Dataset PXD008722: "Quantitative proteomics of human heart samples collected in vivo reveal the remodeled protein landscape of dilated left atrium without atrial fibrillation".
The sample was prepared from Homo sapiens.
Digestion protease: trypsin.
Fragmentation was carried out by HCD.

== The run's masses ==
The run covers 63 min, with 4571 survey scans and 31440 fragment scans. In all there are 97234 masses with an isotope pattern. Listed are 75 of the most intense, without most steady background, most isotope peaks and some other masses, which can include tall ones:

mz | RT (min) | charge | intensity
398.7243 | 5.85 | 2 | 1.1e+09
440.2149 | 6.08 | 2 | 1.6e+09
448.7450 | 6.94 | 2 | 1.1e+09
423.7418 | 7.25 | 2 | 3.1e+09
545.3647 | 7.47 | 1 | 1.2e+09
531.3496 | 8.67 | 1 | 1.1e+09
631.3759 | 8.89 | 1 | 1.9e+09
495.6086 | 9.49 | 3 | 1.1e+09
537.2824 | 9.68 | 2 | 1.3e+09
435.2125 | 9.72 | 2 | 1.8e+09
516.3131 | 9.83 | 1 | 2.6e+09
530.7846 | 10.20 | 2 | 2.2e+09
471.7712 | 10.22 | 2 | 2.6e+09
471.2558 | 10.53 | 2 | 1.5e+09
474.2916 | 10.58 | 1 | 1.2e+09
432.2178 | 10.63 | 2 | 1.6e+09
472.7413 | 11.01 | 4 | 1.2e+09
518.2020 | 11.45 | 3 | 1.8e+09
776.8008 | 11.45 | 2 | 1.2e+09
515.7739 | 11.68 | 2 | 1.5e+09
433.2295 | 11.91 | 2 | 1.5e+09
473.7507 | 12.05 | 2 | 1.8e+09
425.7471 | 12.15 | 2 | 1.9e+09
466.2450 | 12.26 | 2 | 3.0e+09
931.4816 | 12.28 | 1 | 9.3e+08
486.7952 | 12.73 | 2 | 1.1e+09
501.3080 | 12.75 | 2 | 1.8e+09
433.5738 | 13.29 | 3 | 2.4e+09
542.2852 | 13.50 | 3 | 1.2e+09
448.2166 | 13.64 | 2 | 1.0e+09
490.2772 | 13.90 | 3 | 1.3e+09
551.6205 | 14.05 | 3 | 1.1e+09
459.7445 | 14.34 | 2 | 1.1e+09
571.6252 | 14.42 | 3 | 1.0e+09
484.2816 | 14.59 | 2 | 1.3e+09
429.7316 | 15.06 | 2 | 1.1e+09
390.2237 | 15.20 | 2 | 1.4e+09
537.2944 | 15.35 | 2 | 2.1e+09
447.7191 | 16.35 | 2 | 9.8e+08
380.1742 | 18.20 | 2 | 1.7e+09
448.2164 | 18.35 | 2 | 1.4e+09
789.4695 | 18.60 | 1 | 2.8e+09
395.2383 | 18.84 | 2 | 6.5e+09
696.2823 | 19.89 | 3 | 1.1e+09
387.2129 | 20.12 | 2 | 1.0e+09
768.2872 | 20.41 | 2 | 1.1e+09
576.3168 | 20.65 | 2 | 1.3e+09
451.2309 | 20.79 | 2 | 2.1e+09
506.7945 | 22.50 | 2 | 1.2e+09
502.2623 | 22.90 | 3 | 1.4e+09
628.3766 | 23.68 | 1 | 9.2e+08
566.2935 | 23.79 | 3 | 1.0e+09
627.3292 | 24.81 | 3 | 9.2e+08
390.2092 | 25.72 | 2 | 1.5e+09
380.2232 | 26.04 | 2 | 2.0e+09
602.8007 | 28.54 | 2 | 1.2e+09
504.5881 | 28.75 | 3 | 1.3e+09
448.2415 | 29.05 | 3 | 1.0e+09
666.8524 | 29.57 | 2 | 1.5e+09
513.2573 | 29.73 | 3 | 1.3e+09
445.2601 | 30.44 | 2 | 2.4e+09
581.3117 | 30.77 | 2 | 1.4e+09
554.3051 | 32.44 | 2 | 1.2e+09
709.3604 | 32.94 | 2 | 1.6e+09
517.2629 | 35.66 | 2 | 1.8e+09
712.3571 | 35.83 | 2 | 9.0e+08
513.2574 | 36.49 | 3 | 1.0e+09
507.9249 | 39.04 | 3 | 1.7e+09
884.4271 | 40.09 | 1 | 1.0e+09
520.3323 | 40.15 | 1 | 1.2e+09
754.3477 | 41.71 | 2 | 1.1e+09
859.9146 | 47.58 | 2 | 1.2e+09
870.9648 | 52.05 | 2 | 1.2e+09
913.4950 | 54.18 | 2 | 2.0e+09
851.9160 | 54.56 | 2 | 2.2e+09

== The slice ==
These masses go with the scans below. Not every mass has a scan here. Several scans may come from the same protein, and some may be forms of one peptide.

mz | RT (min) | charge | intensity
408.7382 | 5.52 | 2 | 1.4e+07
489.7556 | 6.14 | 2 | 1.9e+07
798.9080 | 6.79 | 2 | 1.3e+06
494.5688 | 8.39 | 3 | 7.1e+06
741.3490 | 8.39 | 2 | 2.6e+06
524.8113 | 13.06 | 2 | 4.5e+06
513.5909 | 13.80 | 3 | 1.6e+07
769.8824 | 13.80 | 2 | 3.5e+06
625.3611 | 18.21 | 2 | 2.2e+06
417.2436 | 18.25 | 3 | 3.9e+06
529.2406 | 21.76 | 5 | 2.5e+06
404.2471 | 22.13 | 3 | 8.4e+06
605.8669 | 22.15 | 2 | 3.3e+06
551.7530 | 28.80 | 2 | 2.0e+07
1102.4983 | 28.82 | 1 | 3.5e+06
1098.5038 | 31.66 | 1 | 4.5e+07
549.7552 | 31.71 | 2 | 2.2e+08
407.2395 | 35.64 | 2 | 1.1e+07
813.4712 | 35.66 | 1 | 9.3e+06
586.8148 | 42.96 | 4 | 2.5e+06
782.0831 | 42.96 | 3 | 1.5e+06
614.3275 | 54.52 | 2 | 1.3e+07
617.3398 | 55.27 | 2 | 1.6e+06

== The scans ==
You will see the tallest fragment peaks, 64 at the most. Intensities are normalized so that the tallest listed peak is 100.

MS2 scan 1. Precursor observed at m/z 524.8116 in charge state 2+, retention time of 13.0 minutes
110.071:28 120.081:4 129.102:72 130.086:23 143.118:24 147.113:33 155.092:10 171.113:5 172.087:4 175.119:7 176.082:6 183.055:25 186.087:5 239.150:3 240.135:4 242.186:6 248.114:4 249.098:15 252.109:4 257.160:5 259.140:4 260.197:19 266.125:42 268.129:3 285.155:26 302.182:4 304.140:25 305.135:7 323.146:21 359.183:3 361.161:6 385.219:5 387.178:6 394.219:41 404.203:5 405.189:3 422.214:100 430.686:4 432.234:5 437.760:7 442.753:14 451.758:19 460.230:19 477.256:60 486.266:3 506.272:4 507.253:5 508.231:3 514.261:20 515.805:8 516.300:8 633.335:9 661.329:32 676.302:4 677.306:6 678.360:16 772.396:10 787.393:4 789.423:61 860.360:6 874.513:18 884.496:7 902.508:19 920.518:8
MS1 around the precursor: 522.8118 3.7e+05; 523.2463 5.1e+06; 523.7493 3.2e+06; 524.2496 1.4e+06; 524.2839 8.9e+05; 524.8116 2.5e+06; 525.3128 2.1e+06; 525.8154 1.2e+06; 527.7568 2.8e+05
Fragment assignments: {"F immonium": 120.081, "y1-H2O": 129.102, "y1-NH3": 130.086, "y1": 147.113, "b2-NH3": 239.150, "y2-H2O": 242.186, "y2": 260.197, "b3": 385.219, "b7-H2O++": 442.753, "b7++": 451.758, "a4": 486.266, "b4": 514.261, "prec-H2O++": 515.805, "prec-NH3++": 516.300, "a5": 633.335, "b5": 661.329, "b6-NH3": 772.396, "b6": 789.423, "a7": 874.513, "b7-H2O": 884.496, "b7": 902.508}
ID: RVEEFKLK [almost certain]

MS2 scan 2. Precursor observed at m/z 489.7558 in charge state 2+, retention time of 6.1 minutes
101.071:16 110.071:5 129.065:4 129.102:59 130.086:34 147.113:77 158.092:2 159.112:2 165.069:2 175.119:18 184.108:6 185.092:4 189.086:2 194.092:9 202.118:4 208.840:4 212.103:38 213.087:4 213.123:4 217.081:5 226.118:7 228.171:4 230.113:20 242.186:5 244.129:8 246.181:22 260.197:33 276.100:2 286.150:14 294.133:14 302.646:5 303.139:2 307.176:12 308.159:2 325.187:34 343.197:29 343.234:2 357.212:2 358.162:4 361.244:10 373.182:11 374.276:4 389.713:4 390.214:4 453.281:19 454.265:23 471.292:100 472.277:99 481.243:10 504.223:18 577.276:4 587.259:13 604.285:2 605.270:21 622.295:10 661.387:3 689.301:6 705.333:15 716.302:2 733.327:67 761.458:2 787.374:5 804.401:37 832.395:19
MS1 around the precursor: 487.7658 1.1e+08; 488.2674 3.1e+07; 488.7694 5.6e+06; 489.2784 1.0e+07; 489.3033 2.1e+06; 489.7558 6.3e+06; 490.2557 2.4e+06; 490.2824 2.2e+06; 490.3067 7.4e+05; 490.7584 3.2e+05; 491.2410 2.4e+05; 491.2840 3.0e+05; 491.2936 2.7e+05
Fragment assignments: {"Q immonium": 101.071, "y1-H2O": 129.102, "y1-NH3": 130.086, "y1": 147.113, "y2-H2O": 228.171, "y2": 246.181, "b5-H2O++": 294.133, "b5++": 303.139, "y3-NH3": 357.212, "b6-H2O++": 358.162, "b3": 373.182, "prec-NH3++": 481.243, "b4": 504.223, "a5": 577.276, "b5-H2O": 587.259, "b5": 605.270, "a6": 705.333, "b6-NH3": 716.302, "b6": 733.327, "a7": 804.401, "b7": 832.395}
ID: RSEMTQVK [almost certain]

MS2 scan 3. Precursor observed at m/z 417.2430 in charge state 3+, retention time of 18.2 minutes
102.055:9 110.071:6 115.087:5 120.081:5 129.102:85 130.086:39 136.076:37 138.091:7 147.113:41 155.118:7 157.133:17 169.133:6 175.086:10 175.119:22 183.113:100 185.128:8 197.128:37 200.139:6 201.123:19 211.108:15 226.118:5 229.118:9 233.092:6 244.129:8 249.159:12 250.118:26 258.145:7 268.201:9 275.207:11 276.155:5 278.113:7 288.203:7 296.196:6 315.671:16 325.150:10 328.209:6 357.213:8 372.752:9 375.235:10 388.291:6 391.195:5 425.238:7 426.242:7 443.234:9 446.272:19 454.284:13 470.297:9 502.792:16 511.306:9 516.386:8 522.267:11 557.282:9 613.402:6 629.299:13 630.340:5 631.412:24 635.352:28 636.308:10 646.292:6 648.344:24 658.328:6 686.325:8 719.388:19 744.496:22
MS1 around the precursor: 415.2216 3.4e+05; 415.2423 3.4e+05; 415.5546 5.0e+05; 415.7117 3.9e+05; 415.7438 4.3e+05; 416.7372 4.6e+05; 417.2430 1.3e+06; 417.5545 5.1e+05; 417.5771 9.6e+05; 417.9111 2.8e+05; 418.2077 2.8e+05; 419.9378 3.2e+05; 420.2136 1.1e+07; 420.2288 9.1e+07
Fragment assignments: {"a1": 102.055, "y1-H2O": 129.102, "y1-NH3": 130.086, "Y immonium": 136.076, "y1": 147.113, "a2": 201.123, "b2-H2O": 211.108, "b2": 229.118, "y2": 275.207, "b3-H2O": 325.150, "internal IDK": 357.213, "y6++": 372.752, "y3": 388.291, "internal NYI": 391.195, "y7++": 454.284, "internal IDKI": 470.297, "y8-NH3++": 502.792, "y8++": 511.306, "y4": 516.386, "y5-H2O": 613.402, "y5": 631.412, "y6": 744.496}
ID: EVNYIDKIKK [almost certain]

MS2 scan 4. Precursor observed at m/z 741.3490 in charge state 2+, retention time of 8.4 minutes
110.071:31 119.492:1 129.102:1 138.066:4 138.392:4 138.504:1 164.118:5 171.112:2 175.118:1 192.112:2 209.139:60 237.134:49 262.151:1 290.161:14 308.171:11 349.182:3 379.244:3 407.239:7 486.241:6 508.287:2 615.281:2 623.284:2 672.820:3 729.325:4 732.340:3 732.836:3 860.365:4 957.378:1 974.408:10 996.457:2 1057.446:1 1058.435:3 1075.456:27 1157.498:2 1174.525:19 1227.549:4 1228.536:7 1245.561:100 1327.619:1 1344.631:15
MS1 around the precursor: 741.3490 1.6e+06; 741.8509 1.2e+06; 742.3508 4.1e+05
Fragment assignments: {"H immonium": 110.071, "internal VA": 171.112, "y1": 175.118, "a2": 209.139, "b2": 237.134, "y2": 262.151, "b3-H2O": 290.161, "b3": 308.171, "y3": 349.182, "a4": 379.244, "b4": 407.239, "y4": 486.241, "b5": 508.287, "y5": 615.281, "y11++": 623.284, "y12++": 672.820, "y6": 729.325, "prec-H2O++": 732.340, "prec-NH3++": 732.836, "y7": 860.365, "y8-NH3": 957.378, "y8": 974.408, "b9": 996.457, "y9-H2O": 1057.446, "y9-NH3": 1058.435, "y9": 1075.456, "y10-NH3": 1157.498, "y10": 1174.525, "y11-H2O": 1227.549, "y11-NH3": 1228.536, "y11": 1245.561, "y12": 1344.631}
ID: HVAVTNMNEHSSR [almost certain]

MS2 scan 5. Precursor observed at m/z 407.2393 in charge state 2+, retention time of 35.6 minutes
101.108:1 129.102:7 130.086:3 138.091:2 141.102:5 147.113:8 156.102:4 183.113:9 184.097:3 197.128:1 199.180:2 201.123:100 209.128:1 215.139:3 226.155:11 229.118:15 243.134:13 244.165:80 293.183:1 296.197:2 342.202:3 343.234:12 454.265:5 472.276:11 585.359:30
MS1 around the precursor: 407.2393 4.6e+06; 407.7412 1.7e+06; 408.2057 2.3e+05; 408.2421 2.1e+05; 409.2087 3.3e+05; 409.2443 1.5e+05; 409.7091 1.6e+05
Fragment assignments: {"K immonium": 101.108, "y1-H2O": 129.102, "y1-NH3": 130.086, "y1": 147.113, "internal VP": 197.128, "a2": 201.123, "internal LE-CO": 215.139, "y2-H2O": 226.155, "b2": 229.118, "internal LE": 243.134, "y2": 244.165, "y5++": 293.183, "b3": 342.202, "y3": 343.234, "y4-H2O": 454.265, "y4": 472.276, "y5": 585.359}
ID: DLLEVPK [highly likely]; alternatively DIIDIPK [less likely]
The evidence is split between these peptides.

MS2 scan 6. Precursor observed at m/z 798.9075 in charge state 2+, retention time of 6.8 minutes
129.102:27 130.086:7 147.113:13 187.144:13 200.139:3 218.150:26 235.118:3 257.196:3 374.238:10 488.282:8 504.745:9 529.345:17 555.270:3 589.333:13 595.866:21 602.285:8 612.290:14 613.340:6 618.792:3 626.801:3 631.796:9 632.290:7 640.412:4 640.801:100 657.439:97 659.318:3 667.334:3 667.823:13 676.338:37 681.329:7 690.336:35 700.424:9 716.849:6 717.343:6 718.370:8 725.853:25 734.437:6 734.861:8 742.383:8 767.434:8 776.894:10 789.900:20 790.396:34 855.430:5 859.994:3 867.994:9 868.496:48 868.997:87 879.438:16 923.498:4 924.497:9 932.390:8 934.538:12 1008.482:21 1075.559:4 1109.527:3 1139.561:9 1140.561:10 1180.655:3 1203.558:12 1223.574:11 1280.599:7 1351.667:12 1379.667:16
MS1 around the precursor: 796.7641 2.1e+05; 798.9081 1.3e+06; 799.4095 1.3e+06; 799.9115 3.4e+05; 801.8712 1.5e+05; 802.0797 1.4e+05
Fragment assignments: {"y1-H2O": 129.102, "y1-NH3": 130.086, "y1": 147.113, "a2": 187.144, "y2-H2O": 200.139, "y2": 218.150, "y4": 374.238, "y5": 488.282, "b8++": 504.745, "b9++": 555.270, "y6": 589.333, "b10++": 612.290, "b5": 613.340, "b11-H2O++": 631.796, "b11-NH3++": 632.290, "b11++": 640.801, "b12-H2O++": 681.329, "b12++": 690.336, "b13-H2O++": 716.849, "b13-NH3++": 717.343, "y7": 718.370, "b13++": 725.853, "b6": 742.383, "prec-H2O++": 789.900, "prec-NH3++": 790.396, "y8": 855.430, "b7": 879.438, "b8": 1008.482, "b9": 1109.527, "b10": 1223.574, "b11": 1280.599, "a12": 1351.667, "b12": 1379.667}
ID: TLQNREHETNGVAK [almost certain]

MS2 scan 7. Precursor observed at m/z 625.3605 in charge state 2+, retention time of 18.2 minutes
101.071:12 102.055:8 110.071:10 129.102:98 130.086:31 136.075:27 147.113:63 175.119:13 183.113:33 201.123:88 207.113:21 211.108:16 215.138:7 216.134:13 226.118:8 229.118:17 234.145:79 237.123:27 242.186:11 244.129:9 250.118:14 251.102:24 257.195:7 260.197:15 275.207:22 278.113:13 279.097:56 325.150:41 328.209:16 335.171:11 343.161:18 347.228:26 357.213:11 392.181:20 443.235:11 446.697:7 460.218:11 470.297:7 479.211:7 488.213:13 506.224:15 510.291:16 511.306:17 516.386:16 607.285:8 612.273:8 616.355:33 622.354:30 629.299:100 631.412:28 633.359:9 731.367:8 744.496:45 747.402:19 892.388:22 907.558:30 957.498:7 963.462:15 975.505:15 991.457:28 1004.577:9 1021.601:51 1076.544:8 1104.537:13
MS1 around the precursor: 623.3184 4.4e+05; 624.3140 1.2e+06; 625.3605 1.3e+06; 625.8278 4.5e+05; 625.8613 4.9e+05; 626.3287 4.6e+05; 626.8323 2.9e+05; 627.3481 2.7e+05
Same neutral mass as scan 3, in a different charge state and at about the same time. Recurring here: scan 3's b2, y1, y2, y4, y5, y6 and y8++.
Fragment assignments: {"a1": 102.055, "y1-H2O": 129.102, "y1-NH3": 130.086, "Y immonium": 136.075, "y1": 147.113, "a2": 201.123, "b2-H2O": 211.108, "internal DK-CO": 216.134, "b2": 229.118, "internal KI": 242.186, "internal DK": 244.129, "internal NY-CO": 250.118, "y2-H2O": 257.195, "y2": 275.207, "internal NY": 278.113, "b3-H2O": 325.150, "b3": 343.161, "internal IDK": 357.213, "internal YID": 392.181, "internal IDKI": 470.297, "b4-H2O": 488.213, "b4": 506.224, "y8++": 511.306, "y4": 516.386, "prec-H2O++": 616.355, "y5": 631.412, "y6": 744.496, "y7": 907.558, "b8-H2O": 957.498, "b8": 975.505, "y8-NH3": 1004.577, "y8": 1021.601}
ID: EVNYIDKIKK [almost certain]

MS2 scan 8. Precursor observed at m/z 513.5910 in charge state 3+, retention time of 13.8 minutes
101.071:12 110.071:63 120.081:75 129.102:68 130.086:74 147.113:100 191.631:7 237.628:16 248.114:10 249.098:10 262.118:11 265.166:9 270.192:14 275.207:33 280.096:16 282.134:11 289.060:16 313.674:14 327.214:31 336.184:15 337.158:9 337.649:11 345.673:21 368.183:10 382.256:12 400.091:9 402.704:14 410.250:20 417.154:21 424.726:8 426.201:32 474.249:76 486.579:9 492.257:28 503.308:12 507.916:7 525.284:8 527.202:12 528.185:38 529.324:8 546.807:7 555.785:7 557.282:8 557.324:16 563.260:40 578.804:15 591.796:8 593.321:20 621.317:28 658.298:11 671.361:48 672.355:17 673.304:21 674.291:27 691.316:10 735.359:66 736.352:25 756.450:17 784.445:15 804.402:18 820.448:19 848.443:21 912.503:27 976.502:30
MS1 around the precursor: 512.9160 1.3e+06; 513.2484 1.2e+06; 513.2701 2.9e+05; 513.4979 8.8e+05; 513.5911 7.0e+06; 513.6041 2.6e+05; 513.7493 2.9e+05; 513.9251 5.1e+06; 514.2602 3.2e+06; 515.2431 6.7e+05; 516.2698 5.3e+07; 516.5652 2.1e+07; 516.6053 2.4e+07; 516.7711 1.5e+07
Fragment assignments: {"Q immonium": 101.071, "H immonium": 110.071, "F immonium": 120.081, "y1-H2O": 129.102, "y1-NH3": 130.086, "y1": 147.113, "b4++": 237.628, "internal FN": 262.118, "b2": 270.192, "y2": 275.207, "internal C[+47.9847]K": 280.096, "y4++": 282.134, "internal HC[+47.9847]": 289.060, "b3": 327.214, "y5-NH3++": 337.649, "b6++": 368.183, "y6++": 402.704, "b4-CH4SO": 410.250, "internal HC[+47.9847]K": 417.154, "b7++": 424.726, "y3": 426.201, "b4": 474.249, "prec-CH4SO+++": 492.257, "prec-NH3+++": 507.916, "b9++": 557.282, "y4": 563.260, "a5": 593.321, "b5": 621.317, "b6-CH4SO": 671.361, "y5-NH3": 674.291, "y5": 691.316, "b6": 735.359, "b7-CH4SO": 784.445, "y6": 804.402, "a7": 820.448, "b7": 848.443, "b8-CH4SO": 912.503, "b8": 976.502}
ID: RLGM[+15.9949]FNIQHC[+47.9847]KK [highly likely]

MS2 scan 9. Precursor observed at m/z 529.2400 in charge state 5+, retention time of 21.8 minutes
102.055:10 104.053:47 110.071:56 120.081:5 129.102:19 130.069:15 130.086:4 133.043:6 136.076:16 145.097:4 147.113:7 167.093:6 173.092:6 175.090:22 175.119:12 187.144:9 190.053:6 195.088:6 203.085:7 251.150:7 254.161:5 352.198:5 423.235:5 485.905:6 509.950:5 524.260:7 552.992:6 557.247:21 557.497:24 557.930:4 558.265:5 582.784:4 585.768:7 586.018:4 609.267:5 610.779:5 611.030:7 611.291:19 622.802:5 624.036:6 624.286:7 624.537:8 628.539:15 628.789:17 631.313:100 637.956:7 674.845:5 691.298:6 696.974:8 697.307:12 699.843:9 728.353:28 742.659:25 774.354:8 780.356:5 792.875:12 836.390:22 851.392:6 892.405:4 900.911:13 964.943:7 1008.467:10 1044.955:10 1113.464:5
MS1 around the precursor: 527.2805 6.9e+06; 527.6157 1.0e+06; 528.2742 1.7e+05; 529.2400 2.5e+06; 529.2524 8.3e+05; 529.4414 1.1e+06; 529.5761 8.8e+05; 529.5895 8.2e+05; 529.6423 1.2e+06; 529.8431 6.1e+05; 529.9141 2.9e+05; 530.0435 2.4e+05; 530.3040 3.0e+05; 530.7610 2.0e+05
Fragment assignments: {"E immonium": 102.055, "M immonium": 104.053, "H immonium": 110.071, "C(cam) immonium": 133.043, "Y immonium": 136.076, "internal AT-CO": 145.097, "internal GH-CO": 167.093, "internal AT": 173.092, "a2": 175.090, "y1": 175.119, "internal GH": 195.088, "b2": 203.085, "internal LH": 251.150, "internal PR": 254.161, "internal TLH": 352.198, "internal ATLH": 423.235, "y11+++": 485.905, "y3": 524.260, "y13+++": 557.930, "y13+++ isotope": 558.265, "y8++": 582.784, "y4": 611.291, "y9-NH3++": 622.802, "y9++": 631.313, "y16+++": 696.974, "y16+++ isotope": 697.307, "y10++": 699.843, "y11++": 728.353, "y17+++": 742.659, "y5": 774.354, "y18+++": 780.356, "y12++": 792.875, "y13++": 836.390, "y14-NH3++": 892.405, "y14++": 900.911, "y15++": 964.943, "y7": 1008.467, "y16++": 1044.955}
ID: MATLHC[+57.0215]QESEGHPRPHYSWYR [almost certain]

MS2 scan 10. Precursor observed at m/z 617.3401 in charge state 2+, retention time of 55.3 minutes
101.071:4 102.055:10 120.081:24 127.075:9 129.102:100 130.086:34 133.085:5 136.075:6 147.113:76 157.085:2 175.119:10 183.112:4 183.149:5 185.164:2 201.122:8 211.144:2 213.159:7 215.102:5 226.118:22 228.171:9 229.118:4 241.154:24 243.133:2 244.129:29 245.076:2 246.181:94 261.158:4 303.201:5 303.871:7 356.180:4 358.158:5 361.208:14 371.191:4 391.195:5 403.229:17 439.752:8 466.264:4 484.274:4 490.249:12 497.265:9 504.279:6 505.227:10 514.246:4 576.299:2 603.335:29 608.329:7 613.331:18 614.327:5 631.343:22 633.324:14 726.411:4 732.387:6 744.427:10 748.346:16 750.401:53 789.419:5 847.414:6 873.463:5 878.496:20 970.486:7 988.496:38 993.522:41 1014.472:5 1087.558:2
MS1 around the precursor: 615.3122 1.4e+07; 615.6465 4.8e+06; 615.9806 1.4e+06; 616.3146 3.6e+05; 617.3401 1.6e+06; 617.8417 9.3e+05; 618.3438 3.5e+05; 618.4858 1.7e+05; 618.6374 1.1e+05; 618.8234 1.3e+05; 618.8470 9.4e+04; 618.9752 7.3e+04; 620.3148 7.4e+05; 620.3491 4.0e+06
Fragment assignments: {"E immonium": 102.055, "F immonium": 120.081, "y1-H2O": 129.102, "y1-NH3": 130.086, "y1": 147.113, "a2": 213.159, "internal VD": 215.102, "y2-H2O": 228.171, "b2": 241.154, "internal LE": 243.133, "internal DK": 244.129, "internal ED": 245.076, "y2": 246.181, "internal FL": 261.158, "b3": 356.180, "internal LED": 358.158, "y3": 361.208, "internal DKF": 391.195, "y7++": 439.752, "b4-H2O": 466.264, "b4": 484.274, "y4": 490.249, "y8++": 497.265, "internal DKFL": 504.279, "internal FLED": 505.227, "y5": 603.335, "prec-H2O++": 608.329, "b5-H2O": 613.331, "b5": 631.343, "b6-H2O": 726.411, "y6-H2O": 732.387, "b6": 744.427, "y6": 750.401, "b7": 873.463, "y7": 878.496, "b8-H2O": 970.486, "b8": 988.496, "y8": 993.522, "b9": 1087.558}
ID: [+27.9949]-LVDKFLEDVK [highly likely]

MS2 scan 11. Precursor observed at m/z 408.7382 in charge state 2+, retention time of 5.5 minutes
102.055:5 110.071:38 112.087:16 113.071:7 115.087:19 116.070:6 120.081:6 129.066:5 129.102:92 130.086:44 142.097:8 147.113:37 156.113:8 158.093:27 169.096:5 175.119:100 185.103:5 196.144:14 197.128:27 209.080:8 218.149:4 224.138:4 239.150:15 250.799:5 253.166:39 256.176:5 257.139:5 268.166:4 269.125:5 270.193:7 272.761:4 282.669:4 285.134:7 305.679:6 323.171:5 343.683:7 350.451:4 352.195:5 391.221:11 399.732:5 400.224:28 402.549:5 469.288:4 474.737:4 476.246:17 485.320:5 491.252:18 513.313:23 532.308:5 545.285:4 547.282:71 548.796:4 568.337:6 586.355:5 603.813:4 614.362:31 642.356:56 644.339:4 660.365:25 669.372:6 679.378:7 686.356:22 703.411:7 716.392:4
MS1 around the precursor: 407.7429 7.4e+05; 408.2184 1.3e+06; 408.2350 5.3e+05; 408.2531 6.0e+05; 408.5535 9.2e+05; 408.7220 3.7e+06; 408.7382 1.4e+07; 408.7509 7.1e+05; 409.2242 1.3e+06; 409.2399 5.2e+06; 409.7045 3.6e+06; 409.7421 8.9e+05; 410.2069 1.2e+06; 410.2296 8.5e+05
Fragment assignments: {"E immonium": 102.055, "R-NH3 immonium": 112.087, "y1-NH3": 158.093, "y1": 175.119, "b2-NH3": 253.166, "b2": 270.193, "y6-NH3++": 343.683, "y6++": 352.195, "prec-H2O++": 399.732, "prec-NH3++": 400.224, "y4": 476.246, "a5": 485.320, "b5": 513.313, "y5": 547.282, "a6": 614.362, "b6": 642.356, "y6-NH3": 686.356}
ID: LRATAER [highly likely]

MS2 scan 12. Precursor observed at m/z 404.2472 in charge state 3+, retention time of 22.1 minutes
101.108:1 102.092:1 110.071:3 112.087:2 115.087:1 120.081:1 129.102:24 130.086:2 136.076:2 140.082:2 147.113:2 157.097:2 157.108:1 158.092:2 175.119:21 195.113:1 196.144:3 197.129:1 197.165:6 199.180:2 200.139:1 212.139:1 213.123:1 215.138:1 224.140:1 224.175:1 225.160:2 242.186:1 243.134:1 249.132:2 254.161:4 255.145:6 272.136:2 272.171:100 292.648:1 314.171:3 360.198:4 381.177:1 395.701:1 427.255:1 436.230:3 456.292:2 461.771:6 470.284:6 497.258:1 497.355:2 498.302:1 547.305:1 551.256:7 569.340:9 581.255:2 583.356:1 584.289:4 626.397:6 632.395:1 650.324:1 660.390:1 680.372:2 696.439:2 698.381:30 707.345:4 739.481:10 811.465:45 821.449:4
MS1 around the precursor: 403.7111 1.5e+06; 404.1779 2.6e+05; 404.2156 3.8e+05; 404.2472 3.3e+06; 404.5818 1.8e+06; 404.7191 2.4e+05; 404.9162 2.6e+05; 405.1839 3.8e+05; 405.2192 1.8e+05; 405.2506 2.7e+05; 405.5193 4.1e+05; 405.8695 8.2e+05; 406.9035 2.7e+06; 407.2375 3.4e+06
Fragment assignments: {"a1": 101.108, "R-NH3 immonium": 112.087, "y1-H2O": 157.108, "y1-NH3": 158.092, "y1": 175.119, "b4-NH3++": 213.123, "b2-H2O": 224.175, "b2-NH3": 225.160, "b2": 242.186, "y2-H2O": 254.161, "y2-NH3": 255.145, "y2": 272.171, "internal LEA": 314.171, "internal LEAL": 427.255, "b8-NH3++": 461.771, "b8++": 470.284, "internal LIRD": 498.302}
ID: KLEALIRDPR [highly likely]

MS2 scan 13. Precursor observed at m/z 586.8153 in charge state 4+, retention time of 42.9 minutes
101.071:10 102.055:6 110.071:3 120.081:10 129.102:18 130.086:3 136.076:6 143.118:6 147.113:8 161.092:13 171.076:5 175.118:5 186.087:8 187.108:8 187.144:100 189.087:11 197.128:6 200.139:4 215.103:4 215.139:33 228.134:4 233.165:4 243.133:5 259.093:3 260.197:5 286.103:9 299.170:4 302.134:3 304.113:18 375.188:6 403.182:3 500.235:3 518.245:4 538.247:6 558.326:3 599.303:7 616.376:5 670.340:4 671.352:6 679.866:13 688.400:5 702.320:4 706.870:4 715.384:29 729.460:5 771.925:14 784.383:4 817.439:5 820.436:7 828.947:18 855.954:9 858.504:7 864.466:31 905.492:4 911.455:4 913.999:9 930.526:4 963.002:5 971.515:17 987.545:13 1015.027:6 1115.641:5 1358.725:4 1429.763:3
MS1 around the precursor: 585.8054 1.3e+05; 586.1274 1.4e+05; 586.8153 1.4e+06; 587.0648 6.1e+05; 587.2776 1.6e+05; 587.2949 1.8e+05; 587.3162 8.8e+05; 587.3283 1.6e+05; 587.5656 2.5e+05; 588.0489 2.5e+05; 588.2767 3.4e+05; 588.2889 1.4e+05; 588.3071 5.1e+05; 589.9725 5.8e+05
Fragment assignments: {"E immonium": 102.055, "y1-H2O": 129.102, "y1-NH3": 130.086, "y1": 147.113, "internal TS-CO": 161.092, "internal TS-H2O": 171.076, "internal AN": 186.087, "internal DV-CO": 187.108, "a2": 187.144, "internal TS": 189.087, "b2-H2O": 197.128, "internal NL-CO": 200.139, "internal DV": 215.103, "b2": 215.139, "internal NL": 228.134, "internal EL": 243.133, "internal EE": 259.093, "y2": 260.197, "internal TSD-H2O": 286.103, "internal ANL": 299.170, "internal SDV": 302.134, "internal TSD": 304.113, "internal TSDV": 403.182, "b5-H2O": 500.235, "b5": 518.245, "y9++": 558.326, "b6-H2O": 599.303, "y5": 616.376, "b7-H2O": 670.340, "y11-NH3++": 671.352, "y11++": 679.866, "y12-NH3++": 706.870, "y12++": 715.384, "y6": 729.460, "y13++": 771.925, "b8-H2O": 784.383, "y14-NH3++": 820.436, "y14++": 828.947, "y15-NH3++": 855.954, "y7": 858.504, "y15++": 864.466, "y16-NH3++": 905.492, "y16++": 913.999, "y17-NH3++": 963.002, "y17++": 971.515, "y8": 987.545, "y18++": 1015.027, "y9": 1115.641, "y11": 1358.725, "y12": 1429.763}
ID: TLTSDVANLANEKEELNNKLK [almost certain]

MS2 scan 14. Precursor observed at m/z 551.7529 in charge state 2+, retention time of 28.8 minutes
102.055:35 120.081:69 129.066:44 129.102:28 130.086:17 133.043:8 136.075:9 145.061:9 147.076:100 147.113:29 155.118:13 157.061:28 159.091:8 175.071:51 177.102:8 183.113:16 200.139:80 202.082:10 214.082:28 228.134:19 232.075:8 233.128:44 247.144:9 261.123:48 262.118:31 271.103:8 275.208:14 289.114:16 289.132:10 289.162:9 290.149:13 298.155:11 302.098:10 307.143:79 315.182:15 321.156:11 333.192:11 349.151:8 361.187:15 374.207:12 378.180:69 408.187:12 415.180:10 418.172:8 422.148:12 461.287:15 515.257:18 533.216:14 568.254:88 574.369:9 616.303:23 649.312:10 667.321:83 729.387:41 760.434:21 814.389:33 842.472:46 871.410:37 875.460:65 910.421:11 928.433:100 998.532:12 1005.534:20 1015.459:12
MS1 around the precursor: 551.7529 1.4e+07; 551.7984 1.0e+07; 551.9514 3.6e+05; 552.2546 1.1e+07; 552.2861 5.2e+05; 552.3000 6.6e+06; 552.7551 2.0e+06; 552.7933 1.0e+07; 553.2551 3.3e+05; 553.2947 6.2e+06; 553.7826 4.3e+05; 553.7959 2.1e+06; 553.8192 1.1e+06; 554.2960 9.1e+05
Fragment assignments: {"F immonium": 120.081, "y1-H2O": 129.102, "y1-NH3": 130.086, "C(cam) immonium": 133.043, "internal SG": 145.061, "a2": 147.076, "y1": 147.113, "b2-H2O": 157.061, "W immonium": 159.091, "b2": 175.071, "internal SGG": 202.082, "b3-H2O": 214.082, "internal AC[+57.0215]": 232.075, "internal FV": 247.144, "internal W[+3.9949]A": 262.118, "b4-H2O": 271.103, "b4": 289.114, "y2-H2O": 289.132, "internal VW[+3.9949]": 290.149, "y2": 307.143, "internal SGGF": 349.151, "internal VW[+3.9949]A": 361.187, "y3": 378.180, "b5-H2O": 418.172, "internal W[+3.9949]AC[+57.0215]": 422.148, "y4": 568.254, "y5": 667.321, "y6": 814.389, "y7": 871.410, "y8": 928.433, "y9": 1015.459}
ID: SSGGFVW[+3.9949]AC[+57.0215]K [highly likely]

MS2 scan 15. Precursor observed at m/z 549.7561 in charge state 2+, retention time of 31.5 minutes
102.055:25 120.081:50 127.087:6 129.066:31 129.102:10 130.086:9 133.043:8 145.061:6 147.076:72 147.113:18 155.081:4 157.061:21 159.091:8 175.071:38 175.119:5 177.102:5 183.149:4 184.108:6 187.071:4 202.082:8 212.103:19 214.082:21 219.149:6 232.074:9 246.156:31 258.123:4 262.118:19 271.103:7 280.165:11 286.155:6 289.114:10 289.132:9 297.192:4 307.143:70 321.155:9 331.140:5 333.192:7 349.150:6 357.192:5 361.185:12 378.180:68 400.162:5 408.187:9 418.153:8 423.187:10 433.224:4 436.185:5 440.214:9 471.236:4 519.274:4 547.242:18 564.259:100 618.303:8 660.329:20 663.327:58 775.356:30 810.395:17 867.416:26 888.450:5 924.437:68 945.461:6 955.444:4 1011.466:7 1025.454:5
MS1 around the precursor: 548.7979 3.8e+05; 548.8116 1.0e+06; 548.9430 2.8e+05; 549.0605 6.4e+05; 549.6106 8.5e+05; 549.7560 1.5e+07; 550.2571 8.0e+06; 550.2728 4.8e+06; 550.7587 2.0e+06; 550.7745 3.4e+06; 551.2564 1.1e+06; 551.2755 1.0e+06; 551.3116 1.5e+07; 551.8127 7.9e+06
Relative to scan 14, the neutral mass is about 3.99 Da lighter. The peaks in common include that scan's b2, b4, y1, y2 and y3. Moved by the same mass: scan 14's y4 to 564.259, y5 to 663.327, y6 to 810.395, y7 to 867.416, y8 to 924.437.
Fragment assignments: {"F immonium": 120.081, "y1-H2O": 129.102, "y1-NH3": 130.086, "C(cam) immonium": 133.043, "internal SG": 145.061, "a2": 147.076, "y1": 147.113, "b2-H2O": 157.061, "W immonium": 159.091, "b2": 175.071, "internal SGG": 202.082, "b3-H2O": 214.082, "internal AC[+57.0215]": 232.074, "internal WA": 258.123, "internal GGF": 262.118, "b4-H2O": 271.103, "internal VW": 286.155, "b4": 289.114, "y2-H2O": 289.132, "y2": 307.143, "internal SGGF": 349.150, "internal VWA": 357.192, "internal GGFV": 361.185, "y3": 378.180, "a5": 408.187, "internal WAC[+57.0215]": 418.153, "internal FVW": 433.224, "b5": 436.185, "y4": 564.259, "y5": 663.327, "y6": 810.395, "y7": 867.416, "y8": 924.437, "y9": 1011.466}
ID: SSGGFVWAC[+57.0215]K [almost certain]

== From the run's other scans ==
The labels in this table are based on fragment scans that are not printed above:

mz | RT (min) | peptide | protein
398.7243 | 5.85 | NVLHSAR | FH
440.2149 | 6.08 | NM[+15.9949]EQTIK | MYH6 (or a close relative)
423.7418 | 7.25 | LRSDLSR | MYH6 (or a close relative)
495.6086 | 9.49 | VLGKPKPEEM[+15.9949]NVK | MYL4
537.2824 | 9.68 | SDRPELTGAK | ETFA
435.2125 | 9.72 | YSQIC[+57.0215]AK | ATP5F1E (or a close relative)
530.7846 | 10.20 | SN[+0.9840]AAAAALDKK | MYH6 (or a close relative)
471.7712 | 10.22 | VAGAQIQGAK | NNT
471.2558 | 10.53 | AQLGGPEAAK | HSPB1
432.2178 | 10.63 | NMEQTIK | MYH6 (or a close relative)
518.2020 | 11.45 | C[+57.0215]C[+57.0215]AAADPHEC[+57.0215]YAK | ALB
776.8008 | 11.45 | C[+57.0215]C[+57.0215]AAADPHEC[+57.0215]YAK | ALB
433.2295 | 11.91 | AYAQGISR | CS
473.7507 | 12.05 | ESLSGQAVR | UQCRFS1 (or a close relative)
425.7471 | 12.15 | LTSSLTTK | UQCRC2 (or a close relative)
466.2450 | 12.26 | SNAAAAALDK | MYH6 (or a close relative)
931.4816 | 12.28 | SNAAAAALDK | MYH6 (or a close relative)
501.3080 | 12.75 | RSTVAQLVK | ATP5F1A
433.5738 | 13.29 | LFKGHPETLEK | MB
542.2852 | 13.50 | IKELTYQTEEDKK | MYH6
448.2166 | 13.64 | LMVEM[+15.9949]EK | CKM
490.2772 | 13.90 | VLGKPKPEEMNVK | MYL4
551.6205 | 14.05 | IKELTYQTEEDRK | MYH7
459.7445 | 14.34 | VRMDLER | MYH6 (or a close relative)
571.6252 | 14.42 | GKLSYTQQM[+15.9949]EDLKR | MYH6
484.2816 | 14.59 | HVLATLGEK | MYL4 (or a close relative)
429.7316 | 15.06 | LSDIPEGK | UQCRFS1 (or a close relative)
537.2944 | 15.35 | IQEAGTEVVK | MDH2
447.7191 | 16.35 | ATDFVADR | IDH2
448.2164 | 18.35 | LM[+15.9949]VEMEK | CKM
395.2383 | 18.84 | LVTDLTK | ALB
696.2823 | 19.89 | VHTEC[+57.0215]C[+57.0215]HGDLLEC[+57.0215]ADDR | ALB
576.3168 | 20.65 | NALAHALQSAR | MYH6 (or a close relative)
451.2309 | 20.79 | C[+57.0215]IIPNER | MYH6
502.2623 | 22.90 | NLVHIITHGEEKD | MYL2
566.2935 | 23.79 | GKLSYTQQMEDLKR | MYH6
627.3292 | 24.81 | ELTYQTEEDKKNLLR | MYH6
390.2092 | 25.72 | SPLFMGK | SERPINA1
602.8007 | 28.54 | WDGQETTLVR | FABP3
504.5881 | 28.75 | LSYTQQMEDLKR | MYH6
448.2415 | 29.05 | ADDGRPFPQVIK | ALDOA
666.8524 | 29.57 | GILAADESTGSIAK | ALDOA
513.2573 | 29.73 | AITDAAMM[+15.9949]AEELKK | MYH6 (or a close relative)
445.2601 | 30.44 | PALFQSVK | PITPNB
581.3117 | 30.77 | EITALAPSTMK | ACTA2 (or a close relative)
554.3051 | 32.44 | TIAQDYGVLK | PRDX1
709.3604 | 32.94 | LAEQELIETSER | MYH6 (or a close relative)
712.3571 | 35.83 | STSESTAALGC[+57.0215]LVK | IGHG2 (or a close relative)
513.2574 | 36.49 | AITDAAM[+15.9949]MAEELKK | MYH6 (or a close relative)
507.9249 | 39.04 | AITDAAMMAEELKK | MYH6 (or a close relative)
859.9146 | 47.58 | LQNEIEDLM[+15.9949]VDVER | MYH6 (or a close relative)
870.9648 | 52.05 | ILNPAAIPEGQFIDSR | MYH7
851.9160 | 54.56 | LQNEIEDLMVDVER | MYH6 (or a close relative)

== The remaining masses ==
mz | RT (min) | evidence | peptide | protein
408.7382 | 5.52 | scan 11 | LRATAER | KIF5B (or a close relative)
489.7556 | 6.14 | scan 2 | RSEMTQVK | SUOX
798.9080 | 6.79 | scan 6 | TLQNREHETNGVAK | STAT1
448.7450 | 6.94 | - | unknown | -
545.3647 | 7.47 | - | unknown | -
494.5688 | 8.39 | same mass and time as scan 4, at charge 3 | HVAVTNMNEHSSR | KIF5B (or a close relative)
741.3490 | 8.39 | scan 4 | HVAVTNMNEHSSR | KIF5B (or a close relative)
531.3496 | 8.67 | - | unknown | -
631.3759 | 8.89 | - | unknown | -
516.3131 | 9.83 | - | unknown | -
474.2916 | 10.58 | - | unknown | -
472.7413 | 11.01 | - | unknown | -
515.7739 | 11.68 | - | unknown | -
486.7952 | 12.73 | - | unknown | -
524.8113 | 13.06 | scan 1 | RVEEFKLK | IDH2 (or a close relative)
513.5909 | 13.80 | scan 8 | RLGM[+15.9949]FNIQHC[+47.9847]KK | SERPINA1
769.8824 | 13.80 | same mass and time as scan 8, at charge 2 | RLGM[+15.9949]FNIQHC[+47.9847]KK | SERPINA1
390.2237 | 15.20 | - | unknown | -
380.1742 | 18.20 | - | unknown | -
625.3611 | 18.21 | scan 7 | EVNYIDKIKK | CRYZ
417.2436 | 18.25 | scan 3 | EVNYIDKIKK | CRYZ
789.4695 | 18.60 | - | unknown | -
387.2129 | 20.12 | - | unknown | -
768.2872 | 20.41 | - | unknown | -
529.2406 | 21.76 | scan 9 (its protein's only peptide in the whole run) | MATLHC[+57.0215]QESEGHPRPHYSWYR | JAM3 (rests on one peptide)
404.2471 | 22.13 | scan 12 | KLEALIRDPR | ROCK2
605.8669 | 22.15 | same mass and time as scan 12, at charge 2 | KLEALIRDPR | ROCK2
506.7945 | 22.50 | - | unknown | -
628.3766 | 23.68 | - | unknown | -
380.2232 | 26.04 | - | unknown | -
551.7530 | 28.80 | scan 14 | SSGGFVW[+3.9949]AC[+57.0215]K | IDH2
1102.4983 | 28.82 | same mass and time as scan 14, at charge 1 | SSGGFVW[+3.9949]AC[+57.0215]K | IDH2
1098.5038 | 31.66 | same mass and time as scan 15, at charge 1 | SSGGFVWAC[+57.0215]K | IDH2
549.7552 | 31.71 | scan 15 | SSGGFVWAC[+57.0215]K | IDH2
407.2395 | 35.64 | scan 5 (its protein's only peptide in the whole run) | DLLEVPK | LMOD1 (rests on one peptide)
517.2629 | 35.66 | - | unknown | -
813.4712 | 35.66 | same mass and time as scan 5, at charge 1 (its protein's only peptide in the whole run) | DLLEVPK | LMOD1 (rests on one peptide)
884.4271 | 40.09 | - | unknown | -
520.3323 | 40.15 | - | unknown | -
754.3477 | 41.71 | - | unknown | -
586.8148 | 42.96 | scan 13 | TLTSDVANLANEKEELNNKLK | ROCK2
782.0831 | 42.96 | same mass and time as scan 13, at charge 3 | TLTSDVANLANEKEELNNKLK | ROCK2
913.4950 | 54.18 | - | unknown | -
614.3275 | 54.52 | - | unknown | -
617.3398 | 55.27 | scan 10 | [+27.9949]-LVDKFLEDVK | SERPINA1

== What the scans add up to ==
- Scans 1, 14 and 15: 2 peptides of Isocitrate dehydrogenase [NADP], mitochondrial (IDH2, P48735). These scans cover residues 122-129 and 300-309 of its 452 residues. 1 of the peptides could also come from a close relative.
- Scans 4 and 11: 2 peptides of Kinesin-1 heavy chain (KIF5B, P33176). These scans cover residues 191-203 and 867-873 of its 963 residues. Each could also come from a close relative.
- Scans 8 and 10: 2 peptides of Alpha-1-antitrypsin (SERPINA1, P01009). These scans cover residues 150-159 and 247-258 of its 418 residues.
- Scans 12 and 13: 2 peptides of Rho-associated protein kinase 2 (ROCK2, O75116). These scans cover residues 29-38 and 977-997 of its 1388 residues.